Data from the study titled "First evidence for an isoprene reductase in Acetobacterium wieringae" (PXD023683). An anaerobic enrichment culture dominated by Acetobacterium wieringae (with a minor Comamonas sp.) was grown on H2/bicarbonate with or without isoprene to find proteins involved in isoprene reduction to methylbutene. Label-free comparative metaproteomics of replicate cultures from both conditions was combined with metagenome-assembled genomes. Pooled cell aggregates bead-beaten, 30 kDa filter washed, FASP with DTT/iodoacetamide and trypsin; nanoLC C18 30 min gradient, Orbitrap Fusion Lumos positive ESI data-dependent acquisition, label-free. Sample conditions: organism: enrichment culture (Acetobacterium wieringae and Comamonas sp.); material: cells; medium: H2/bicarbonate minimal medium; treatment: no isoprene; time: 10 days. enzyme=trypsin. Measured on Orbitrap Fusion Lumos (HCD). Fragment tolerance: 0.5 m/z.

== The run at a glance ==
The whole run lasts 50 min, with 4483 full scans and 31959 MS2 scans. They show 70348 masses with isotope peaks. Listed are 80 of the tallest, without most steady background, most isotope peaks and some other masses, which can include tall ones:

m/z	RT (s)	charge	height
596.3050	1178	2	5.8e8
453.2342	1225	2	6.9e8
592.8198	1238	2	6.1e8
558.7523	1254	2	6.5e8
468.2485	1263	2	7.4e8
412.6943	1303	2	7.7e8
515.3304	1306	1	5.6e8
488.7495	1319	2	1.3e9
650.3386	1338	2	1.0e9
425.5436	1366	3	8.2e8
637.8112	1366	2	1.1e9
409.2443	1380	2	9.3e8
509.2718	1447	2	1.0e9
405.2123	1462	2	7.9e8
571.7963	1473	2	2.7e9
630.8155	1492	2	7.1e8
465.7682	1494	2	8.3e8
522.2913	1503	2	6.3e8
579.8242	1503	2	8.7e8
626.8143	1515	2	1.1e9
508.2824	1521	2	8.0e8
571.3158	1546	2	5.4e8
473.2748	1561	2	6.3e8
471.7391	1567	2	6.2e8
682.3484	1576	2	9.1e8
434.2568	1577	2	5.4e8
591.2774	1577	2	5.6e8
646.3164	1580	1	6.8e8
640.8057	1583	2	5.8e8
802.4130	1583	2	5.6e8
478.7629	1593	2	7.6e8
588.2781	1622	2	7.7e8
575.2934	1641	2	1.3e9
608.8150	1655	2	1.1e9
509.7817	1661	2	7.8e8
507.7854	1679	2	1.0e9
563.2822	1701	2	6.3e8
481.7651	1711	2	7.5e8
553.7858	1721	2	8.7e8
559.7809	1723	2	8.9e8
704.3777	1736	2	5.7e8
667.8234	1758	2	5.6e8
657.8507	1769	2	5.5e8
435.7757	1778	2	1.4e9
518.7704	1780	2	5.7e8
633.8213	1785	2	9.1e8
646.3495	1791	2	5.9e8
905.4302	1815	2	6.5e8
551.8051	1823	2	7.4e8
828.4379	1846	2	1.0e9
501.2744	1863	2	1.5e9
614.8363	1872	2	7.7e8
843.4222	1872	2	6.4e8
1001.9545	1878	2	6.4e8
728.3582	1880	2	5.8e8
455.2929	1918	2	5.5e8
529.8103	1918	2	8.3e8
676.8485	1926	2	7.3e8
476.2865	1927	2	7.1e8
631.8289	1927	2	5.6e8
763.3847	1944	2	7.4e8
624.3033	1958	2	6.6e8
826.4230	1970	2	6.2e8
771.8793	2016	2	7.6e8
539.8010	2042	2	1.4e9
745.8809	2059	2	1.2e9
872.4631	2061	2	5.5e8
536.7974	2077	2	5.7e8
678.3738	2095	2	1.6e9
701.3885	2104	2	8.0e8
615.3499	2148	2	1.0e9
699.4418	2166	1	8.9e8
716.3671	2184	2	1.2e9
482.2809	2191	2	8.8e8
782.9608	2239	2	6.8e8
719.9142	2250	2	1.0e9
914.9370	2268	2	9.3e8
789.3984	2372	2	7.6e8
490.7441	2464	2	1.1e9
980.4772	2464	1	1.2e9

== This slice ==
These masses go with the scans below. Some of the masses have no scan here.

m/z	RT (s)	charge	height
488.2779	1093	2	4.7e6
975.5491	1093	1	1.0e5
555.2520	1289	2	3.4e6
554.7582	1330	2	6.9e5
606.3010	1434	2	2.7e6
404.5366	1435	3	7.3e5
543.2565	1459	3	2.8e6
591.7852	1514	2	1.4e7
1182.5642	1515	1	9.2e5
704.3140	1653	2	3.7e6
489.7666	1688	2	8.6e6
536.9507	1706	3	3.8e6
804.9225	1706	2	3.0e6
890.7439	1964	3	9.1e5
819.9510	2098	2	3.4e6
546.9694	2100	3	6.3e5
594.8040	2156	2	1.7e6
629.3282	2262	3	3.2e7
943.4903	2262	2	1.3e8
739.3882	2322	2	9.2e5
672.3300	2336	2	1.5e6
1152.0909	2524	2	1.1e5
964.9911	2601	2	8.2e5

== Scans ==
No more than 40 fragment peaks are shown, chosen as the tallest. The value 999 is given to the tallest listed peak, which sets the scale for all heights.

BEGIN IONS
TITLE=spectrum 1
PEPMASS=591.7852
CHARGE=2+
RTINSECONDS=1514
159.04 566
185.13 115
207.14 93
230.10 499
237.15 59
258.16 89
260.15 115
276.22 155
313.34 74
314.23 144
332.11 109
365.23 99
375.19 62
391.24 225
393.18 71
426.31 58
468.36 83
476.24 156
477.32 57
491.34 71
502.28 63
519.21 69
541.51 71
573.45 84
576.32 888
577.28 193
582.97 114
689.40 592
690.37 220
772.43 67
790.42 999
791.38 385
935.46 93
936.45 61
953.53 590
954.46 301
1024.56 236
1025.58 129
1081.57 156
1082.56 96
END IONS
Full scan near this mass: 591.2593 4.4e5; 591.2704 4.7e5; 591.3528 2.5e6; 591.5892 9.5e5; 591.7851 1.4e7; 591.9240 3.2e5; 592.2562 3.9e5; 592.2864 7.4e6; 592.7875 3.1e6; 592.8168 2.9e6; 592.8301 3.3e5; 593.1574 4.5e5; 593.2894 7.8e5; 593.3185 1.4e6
Fragment assignments: 790.42 is y7, 576.32 is y5, 689.40 is y6, 953.53 is y8, 159.04 is b2, 230.10 is b3, 791.38 is y7 M+1, 954.46 is y8 M+1, 1024.56 is y9, 391.24 is y3, 690.37 is y6 M+1, 577.28 is y5 M+1, 476.24 is b5-H2O, 1081.57 is y10, 276.22 is y2, 1025.58 is y9 M+1, 582.97 is p-H2O++, 365.23 is a4, 1082.56 is y10 M+1, 935.46 is y8-H2O, 258.16 is y2-H2O, 468.36 is y8-H2O++, 541.51 is y10++, 393.18 is b4, 519.21 is y4, 772.43 is y7-H2O, 502.28 is y4-NH3, 375.19 is b4-H2O
Assignment: TGAYTIGQDEK
Confidence: firm, 99%

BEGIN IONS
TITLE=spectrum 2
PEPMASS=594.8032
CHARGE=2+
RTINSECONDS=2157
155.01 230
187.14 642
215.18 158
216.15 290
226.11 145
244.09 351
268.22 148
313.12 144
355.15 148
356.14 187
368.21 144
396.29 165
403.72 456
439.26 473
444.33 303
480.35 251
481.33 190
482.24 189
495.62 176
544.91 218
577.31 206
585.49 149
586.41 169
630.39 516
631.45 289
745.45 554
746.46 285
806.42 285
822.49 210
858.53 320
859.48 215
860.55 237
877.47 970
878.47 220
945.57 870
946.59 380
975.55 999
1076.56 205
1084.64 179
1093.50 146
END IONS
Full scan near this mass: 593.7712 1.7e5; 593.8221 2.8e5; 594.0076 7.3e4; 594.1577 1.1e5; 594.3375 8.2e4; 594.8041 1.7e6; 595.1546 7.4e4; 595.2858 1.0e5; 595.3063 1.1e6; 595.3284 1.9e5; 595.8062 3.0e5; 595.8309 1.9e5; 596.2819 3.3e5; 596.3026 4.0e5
Fragment assignments: 945.57 is y8, 745.45 is y6, 630.39 is y5, 946.59 is y8 M+1, 244.09 is b2, 858.53 is y7, 444.33 is y4, 216.15 is a2, 746.46 is y6 M+1, 859.48 is y7 M+1, 226.11 is b2-H2O, 313.12 is b3-H2O
Assignment: NESLDWGVLR
Confidence: firm, 99%

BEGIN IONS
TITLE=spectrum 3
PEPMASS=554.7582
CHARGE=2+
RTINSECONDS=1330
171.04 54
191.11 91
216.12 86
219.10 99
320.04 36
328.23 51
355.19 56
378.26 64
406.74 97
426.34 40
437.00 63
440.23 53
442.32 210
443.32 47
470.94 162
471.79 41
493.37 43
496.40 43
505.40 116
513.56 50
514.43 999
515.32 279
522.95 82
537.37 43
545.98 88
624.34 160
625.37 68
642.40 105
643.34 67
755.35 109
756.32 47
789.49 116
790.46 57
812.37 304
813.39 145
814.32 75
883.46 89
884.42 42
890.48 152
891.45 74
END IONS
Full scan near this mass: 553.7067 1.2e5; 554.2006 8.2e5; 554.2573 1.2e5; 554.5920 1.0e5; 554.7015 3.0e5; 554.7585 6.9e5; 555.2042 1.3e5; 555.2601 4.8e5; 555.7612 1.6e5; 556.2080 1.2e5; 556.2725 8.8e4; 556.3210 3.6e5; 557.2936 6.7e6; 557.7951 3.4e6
Fragment assignments: 624.34 is y6-H2O, 890.48 is y8, 789.49 is y7, 642.40 is y6, 219.10 is b2, 191.11 is a2, 545.98 is p-H2O++, 891.45 is b8, 790.46 is y7 M+1, 355.19 is y3, 537.37 is y5-H2O, 426.34 is y4
Assignment: M(ox)ATFSEAHAK
Confidence: firm, 99%

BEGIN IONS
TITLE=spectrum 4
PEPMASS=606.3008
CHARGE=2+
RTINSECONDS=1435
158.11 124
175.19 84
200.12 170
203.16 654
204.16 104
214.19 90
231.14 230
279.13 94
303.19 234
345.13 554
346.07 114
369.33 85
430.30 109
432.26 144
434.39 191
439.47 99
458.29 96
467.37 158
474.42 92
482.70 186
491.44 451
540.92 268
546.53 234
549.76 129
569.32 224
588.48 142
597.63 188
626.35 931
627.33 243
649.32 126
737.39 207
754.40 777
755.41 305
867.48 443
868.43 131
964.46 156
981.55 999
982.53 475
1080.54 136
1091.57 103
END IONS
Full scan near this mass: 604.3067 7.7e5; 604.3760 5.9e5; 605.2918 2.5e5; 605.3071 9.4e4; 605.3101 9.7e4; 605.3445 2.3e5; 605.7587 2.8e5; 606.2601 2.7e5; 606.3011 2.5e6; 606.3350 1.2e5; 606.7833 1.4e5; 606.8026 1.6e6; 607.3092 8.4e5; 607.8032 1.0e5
Fragment assignments: 981.55 is y8, 626.35 is y5, 754.40 is y6, 203.16 is a2, 345.13 is b3, 982.53 is y8 M+1, 491.44 is y8++, 867.48 is y7, 755.41 is y6 M+1, 540.92 is y9++, 627.33 is y5 M+1, 303.19 is y2, 231.14 is b2, 569.32 is y4, 737.39 is y6-NH3, 434.39 is y7++, 597.63 is p-H2O++, 964.46 is y8-NH3, 432.26 is y3, 1080.54 is y9, 868.43 is y7 M+1, 158.11 is y1-NH3, 430.30 is a4, 458.29 is b4, 175.19 is y1
Assignment: MVNLQGHEQR
Confidence: firm, 99%

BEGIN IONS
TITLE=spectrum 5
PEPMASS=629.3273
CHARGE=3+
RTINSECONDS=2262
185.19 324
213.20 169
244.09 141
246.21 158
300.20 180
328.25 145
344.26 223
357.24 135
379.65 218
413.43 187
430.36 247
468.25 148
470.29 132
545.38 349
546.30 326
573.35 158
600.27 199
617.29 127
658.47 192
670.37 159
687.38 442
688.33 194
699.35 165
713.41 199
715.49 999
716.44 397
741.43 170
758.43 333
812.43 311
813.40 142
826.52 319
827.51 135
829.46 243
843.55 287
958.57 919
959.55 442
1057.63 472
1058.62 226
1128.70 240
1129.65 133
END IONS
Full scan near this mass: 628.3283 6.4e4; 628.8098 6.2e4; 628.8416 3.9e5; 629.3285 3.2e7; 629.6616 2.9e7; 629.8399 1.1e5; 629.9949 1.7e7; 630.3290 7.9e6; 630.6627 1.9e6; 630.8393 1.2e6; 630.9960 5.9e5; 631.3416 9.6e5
Fragment assignments: 715.49 is y7, 958.57 is y9, 1057.63 is y10, 959.55 is y9 M+1, 687.38 is b6, 716.44 is y7 M+1, 545.38 is y5, 758.43 is b7, 185.19 is a2, 826.52 is y8-NH3, 843.55 is y8, 430.36 is y4, 829.46 is b8, 1128.70 is y11, 1058.62 is y10 M+1, 344.26 is b6++, 600.27 is y12++, 688.33 is b6 M+1, 658.47 is y6, 300.20 is a3, 741.43 is b7-NH3, 213.20 is b2, 670.37 is b6-NH3, 246.21 is y2, 573.35 is b5, 328.25 is b3, 827.51 is y8-NH3 M+1, 1129.65 is y11 M+1
Assignment: IVDMNNAAVDQGIDALVK
Confidence: firm, 99%

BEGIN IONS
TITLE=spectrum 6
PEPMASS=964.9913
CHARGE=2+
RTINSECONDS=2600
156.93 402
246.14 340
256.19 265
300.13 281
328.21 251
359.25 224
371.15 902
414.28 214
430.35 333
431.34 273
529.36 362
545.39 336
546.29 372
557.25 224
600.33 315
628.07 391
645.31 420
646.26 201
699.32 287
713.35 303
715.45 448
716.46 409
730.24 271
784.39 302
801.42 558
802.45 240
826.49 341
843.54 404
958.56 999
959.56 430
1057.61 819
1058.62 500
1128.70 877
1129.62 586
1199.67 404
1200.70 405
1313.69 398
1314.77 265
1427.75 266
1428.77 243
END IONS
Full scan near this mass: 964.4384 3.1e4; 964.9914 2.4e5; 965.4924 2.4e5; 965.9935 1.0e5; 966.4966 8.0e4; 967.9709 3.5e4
Compared with scan 5, this peptide measures about 43.01 Da heavier. Recurring here: scan 5's y4, y5, y7, y8, y9, y10, y11 and y12++. Moved by the same mass: scan 5's b2 to 256.19, b3 to 371.15, b6 to 730.24, b7 to 801.42.
Fragment assignments: 958.56 is y9, 371.15 is b3, 1128.70 is y11, 1057.61 is y10, 1129.62 is y11 M+1, 801.42 is b7, 1058.62 is y10 M+1, 715.45 is y7, 959.56 is y9 M+1, 843.54 is y8, 1199.67 is y12, 1313.69 is y13, 529.36 is y10++, 826.49 is y8-NH3, 246.14 is y2, 545.39 is y5, 430.35 is y4, 600.33 is y12++, 713.35 is b6-NH3, 784.39 is b7-NH3, 730.24 is b6, 1427.75 is y14, 256.19 is b2, 1314.77 is y13 M+1, 1428.77 is y14 M+1, 802.45 is b7 M+1, 359.25 is y3
Assignment: (carb)-IVDMNNAAVDQGIDALVK
Confidence: fair, 75%

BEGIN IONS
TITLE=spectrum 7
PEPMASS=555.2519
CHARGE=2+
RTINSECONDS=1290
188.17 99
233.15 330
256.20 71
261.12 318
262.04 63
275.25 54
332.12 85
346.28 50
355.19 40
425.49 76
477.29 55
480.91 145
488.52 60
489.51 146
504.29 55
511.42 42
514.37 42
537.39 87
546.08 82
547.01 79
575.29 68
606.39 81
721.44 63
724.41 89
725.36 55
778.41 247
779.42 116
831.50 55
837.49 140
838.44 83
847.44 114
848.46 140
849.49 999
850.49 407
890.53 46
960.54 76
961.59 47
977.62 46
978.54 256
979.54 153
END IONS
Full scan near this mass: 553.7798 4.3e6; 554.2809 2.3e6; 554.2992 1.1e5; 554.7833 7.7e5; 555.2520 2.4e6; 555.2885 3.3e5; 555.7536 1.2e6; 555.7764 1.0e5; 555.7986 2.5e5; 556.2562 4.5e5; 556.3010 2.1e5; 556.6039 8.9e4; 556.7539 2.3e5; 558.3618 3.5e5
Fragment assignments: 849.49 is y8, 850.49 is y8 M+1, 233.15 is a2, 261.12 is b2, 978.54 is y9, 778.41 is y7, 979.54 is y9 M+1, 480.91 is y9-H2O++, 779.42 is y7 M+1, 332.12 is b3, 546.08 is p-H2O++, 606.39 is y5, 425.49 is y8++, 960.54 is y9-H2O, 721.44 is y6, 504.29 is b5, 477.29 is y4, 831.50 is y8-H2O, 275.25 is y2, 346.28 is y3, 961.59 is y9-H2O M+1
Assignment: MEAGDEMAKK
Confidence: firm, 99%

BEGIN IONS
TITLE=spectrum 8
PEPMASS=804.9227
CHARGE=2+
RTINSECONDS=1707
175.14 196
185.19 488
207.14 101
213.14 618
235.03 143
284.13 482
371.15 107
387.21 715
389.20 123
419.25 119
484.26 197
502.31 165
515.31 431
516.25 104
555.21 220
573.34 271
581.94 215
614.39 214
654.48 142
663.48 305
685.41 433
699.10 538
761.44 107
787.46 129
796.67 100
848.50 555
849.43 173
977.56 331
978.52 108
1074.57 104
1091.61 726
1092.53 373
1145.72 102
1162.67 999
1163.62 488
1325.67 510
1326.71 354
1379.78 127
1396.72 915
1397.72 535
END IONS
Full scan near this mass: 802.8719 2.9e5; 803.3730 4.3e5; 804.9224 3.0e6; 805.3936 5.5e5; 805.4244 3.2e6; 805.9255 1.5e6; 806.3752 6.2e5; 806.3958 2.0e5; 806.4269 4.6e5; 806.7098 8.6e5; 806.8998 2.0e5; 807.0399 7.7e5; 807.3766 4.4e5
Fragment assignments: 1162.67 is y10, 1396.72 is y12, 1091.61 is y9, 387.21 is y3, 213.14 is b2, 848.50 is y7, 699.10 is y12++, 1397.72 is y12 M+1, 1325.67 is y11, 1163.62 is y10 M+1, 185.19 is a2, 284.13 is b3, 685.41 is y6, 515.31 is y4, 1092.53 is y9 M+1, 1326.71 is y11 M+1, 977.56 is y8, 663.48 is y11++, 581.94 is y10++, 614.39 is y5 or b6-H2O, 175.14 is y1, 849.43 is y7 M+1, 654.48 is y11-H2O++, 1379.78 is y12-NH3, 419.25 is a4, 761.44 is b7, 516.25 is y4 M+1, 1074.57 is y9-NH3
Assignment: LVAYANEYAVKPDR
Confidence: firm, 99%

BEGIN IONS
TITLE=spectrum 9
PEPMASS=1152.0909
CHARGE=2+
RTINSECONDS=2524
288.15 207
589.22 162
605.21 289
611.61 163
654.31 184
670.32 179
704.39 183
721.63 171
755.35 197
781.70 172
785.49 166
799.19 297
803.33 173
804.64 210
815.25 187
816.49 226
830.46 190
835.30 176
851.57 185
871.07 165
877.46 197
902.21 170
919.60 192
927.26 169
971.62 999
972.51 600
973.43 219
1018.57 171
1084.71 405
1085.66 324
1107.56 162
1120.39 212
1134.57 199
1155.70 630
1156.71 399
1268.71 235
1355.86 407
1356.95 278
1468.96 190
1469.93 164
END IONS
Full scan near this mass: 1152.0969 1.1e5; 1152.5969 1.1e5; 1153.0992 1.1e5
Fragment assignments: 971.62 is y9, 1155.70 is y11, 972.51 is y9 M+1, 1355.86 is y13, 1084.71 is y10, 1156.71 is y11 M+1, 1085.66 is y10 M+1, 605.21 is b6, 1356.95 is y13 M+1, 1268.71 is y12, 288.15 is y2, 1468.96 is y14, 704.39 is y6, 835.30 is b8, 785.49 is y7-H2O or y15++, 1469.93 is y14 M+1
Assignment: EVDGGM(ox)ETLSLALPAVVTTDLR
Confidence: firm, 99%

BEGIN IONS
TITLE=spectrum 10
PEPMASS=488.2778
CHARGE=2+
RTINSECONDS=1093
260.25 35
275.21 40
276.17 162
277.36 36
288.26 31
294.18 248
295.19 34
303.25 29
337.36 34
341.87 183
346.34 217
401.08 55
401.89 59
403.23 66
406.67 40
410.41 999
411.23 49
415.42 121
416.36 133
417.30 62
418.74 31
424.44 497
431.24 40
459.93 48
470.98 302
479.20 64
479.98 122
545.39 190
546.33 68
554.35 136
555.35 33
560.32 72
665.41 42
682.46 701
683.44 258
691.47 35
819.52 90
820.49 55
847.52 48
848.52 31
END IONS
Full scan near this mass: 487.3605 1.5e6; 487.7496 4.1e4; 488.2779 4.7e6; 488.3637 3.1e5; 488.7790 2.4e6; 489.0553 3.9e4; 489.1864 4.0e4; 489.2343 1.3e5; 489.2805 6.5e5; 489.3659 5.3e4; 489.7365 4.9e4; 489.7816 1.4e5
Fragment assignments: 410.41 is y6++, 682.46 is y5, 683.44 is y5 M+1, 294.18 is b3, 545.39 is y4, 341.87 is y5++, 276.17 is b3-H2O, 416.36 is y3, 415.42 is b7++, 819.52 is y6, 560.32 is b5, 546.33 is y4 M+1, 403.23 is a4, 820.49 is y6 M+1, 459.93 is y7++, 665.41 is y5-NH3, 431.24 is b4, 303.25 is y2
Assignment: GVHHELRK
Confidence: firm, 99%

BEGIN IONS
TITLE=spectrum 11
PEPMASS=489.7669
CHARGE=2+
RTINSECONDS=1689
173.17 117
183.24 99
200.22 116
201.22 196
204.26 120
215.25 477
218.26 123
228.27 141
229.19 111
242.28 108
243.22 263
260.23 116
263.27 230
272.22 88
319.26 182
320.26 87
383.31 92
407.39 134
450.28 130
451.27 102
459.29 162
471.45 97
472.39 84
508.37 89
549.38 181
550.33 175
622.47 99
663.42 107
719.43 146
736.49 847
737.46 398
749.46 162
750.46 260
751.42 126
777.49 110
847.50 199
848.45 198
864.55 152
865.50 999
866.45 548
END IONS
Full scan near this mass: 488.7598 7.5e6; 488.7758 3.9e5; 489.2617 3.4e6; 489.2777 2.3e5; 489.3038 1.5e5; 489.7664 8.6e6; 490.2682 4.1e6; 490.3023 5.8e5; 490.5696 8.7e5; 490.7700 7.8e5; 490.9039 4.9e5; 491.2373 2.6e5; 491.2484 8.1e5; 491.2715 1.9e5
Fragment assignments: 865.50 is y7, 736.49 is y6, 866.45 is y7 M+1, 215.25 is a2, 737.46 is y6 M+1, 243.22 is b2, 847.50 is y7-H2O, 719.43 is b6, 407.39 is y3, 260.23 is y2, 242.28 is y2-H2O, 622.47 is y5, 508.37 is y4
Assignment: IENNTFIK
Confidence: good, 95%

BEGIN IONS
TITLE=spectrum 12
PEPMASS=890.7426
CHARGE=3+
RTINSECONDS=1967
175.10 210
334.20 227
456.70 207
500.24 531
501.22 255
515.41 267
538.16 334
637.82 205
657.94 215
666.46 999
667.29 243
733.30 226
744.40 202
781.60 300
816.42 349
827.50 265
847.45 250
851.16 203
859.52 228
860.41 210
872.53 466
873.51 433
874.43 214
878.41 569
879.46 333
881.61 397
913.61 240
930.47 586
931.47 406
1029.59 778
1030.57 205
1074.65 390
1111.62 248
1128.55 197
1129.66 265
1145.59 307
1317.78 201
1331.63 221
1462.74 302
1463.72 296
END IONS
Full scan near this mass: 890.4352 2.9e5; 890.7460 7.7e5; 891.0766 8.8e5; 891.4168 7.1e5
Fragment assignments: no ion series assigned
Assignment: unknown

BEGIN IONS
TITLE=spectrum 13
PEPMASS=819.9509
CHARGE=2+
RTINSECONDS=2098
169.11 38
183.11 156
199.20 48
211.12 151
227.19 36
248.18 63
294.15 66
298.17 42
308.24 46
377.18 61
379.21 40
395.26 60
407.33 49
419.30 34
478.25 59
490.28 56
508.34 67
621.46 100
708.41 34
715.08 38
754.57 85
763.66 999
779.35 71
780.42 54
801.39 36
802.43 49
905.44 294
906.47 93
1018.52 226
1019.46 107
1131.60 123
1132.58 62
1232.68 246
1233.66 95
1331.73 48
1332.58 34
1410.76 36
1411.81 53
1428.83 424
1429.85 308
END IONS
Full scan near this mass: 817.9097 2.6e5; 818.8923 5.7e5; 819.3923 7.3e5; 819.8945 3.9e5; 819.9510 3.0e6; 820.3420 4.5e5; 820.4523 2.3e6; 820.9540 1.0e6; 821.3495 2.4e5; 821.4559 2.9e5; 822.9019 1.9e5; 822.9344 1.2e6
Fragment assignments: 763.66 is y14++, 1428.83 is y13, 1429.85 is y13 M+1, 905.44 is y8, 1232.68 is y11, 1018.52 is y9, 183.11 is a2, 211.12 is b2, 1131.60 is y10, 1019.46 is y9 M+1, 621.46 is b6, 1233.66 is y11 M+1, 906.47 is y8 M+1, 754.57 is y14-H2O++, 508.34 is b5, 248.18 is y2, 1132.58 is y10 M+1, 377.18 is y3, 478.25 is y4, 490.28 is b5-H2O, 1411.81 is y13-NH3, 407.33 is b4, 1331.73 is y12, 308.24 is b3, 379.21 is a4, 715.08 is y13++, 801.39 is y7-NH3, 1410.76 is y13-H2O, 1332.58 is y12 M+1
Assignment: LPPVTILSPNETETK
Confidence: firm, 99%

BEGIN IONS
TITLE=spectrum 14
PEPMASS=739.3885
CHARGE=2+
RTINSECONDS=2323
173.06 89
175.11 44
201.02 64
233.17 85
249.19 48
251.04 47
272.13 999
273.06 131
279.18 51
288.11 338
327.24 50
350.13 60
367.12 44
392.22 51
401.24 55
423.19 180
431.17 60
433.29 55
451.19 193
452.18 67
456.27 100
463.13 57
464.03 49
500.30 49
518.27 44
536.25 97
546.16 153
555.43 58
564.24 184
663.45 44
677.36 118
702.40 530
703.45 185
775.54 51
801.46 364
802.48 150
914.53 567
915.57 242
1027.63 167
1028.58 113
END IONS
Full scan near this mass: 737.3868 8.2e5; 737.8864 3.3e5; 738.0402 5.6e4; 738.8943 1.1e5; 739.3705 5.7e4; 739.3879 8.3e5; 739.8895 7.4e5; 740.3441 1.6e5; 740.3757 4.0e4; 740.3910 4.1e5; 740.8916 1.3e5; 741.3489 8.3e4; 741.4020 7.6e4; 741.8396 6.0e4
Fragment assignments: 272.13 is y2, 914.53 is y8, 702.40 is y6, 801.46 is y7, 288.11 is b3, 915.57 is y8 M+1, 451.19 is b4, 703.45 is y6 M+1, 564.24 is b5, 423.19 is a4, 1027.63 is y9, 546.16 is b5-H2O, 802.48 is y7 M+1, 677.36 is b6, 1028.58 is y9 M+1, 536.25 is a5, 173.06 is b2, 452.18 is b4 M+1, 401.24 is y7++, 433.29 is b4-H2O, 392.22 is y7-H2O++, 175.11 is y1
Assignment: TADYIIVPAFDPR
Confidence: firm, 99%

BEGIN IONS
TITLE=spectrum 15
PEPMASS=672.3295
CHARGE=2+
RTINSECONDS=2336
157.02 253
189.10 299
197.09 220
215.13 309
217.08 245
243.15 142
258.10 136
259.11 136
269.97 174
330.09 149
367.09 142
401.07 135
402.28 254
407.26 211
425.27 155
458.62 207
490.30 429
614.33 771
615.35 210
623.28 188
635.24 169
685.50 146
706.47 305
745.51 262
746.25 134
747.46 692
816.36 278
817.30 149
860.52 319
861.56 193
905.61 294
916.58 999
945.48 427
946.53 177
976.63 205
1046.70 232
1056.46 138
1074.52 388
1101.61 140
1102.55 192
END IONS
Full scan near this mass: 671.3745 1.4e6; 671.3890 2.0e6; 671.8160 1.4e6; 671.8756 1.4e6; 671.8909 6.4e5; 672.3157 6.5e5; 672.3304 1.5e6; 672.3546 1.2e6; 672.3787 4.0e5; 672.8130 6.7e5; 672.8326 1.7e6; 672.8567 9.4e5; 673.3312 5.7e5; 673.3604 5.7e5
Fragment assignments: 614.33 is y6, 945.48 is y9, 1074.52 is y10, 816.36 is y8, 745.51 is y7, 402.28 is y4, 157.02 is b1, 615.35 is y6 M+1, 946.53 is y9 M+1, 817.30 is y8 M+1, 1056.46 is y10-H2O
Assignment: (carb)-LLEEAMPDGPTK
Confidence: fair, 65%

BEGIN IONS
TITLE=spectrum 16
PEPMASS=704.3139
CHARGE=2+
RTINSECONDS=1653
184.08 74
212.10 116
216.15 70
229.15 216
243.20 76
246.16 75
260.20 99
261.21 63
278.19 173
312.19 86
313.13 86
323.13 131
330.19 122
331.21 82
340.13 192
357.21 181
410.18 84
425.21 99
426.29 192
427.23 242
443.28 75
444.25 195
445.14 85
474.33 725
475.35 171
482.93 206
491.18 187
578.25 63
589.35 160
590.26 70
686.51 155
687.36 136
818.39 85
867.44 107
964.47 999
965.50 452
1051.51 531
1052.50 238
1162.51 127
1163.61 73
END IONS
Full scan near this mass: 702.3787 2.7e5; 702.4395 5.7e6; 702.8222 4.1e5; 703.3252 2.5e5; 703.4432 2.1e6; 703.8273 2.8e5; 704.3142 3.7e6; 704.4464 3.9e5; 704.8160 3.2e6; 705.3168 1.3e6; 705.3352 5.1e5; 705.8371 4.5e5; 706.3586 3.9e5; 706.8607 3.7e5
Fragment assignments: 964.47 is y8, 474.33 is y4, 1051.51 is y9, 965.50 is y8 M+1, 427.23 is b4-NH3, 1052.50 is y9 M+1, 229.15 is b2, 482.93 is y8++, 444.25 is b4, 426.29 is b4-H2O, 340.13 is b3-NH3, 357.21 is b3, 278.19 is y2, 475.35 is y4 M+1, 589.35 is y5, 1162.51 is y10-NH3, 212.10 is b2-NH3, 867.44 is y7, 425.21 is y7-H2O++, 260.20 is y2-H2O, 1163.61 is y10-NH3 M+1
Assignment: NNQSPYDDPVMK
Confidence: firm, 99%

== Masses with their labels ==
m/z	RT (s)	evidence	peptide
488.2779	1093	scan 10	GVHHELRK
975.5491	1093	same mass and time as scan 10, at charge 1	GVHHELRK
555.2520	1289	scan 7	MEAGDEMAKK
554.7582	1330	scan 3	M(ox)ATFSEAHAK
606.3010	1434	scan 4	MVNLQGHEQR
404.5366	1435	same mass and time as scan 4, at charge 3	MVNLQGHEQR
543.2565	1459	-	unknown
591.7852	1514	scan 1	TGAYTIGQDEK
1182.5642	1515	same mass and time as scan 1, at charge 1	TGAYTIGQDEK
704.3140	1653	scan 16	NNQSPYDDPVMK
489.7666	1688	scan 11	IENNTFIK
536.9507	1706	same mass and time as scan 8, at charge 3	LVAYANEYAVKPDR
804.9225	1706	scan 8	LVAYANEYAVKPDR
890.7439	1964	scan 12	unknown
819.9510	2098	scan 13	LPPVTILSPNETETK
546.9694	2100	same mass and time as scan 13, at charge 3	LPPVTILSPNETETK
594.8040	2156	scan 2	NESLDWGVLR
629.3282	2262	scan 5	IVDMNNAAVDQGIDALVK
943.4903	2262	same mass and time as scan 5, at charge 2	IVDMNNAAVDQGIDALVK
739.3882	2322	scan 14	TADYIIVPAFDPR
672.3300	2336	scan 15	(carb)-LLEEAMPDGPTK (uncertain)
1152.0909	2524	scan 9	EVDGGM(ox)ETLSLALPAVVTTDLR
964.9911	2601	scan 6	(carb)-IVDMNNAAVDQGIDALVK (uncertain)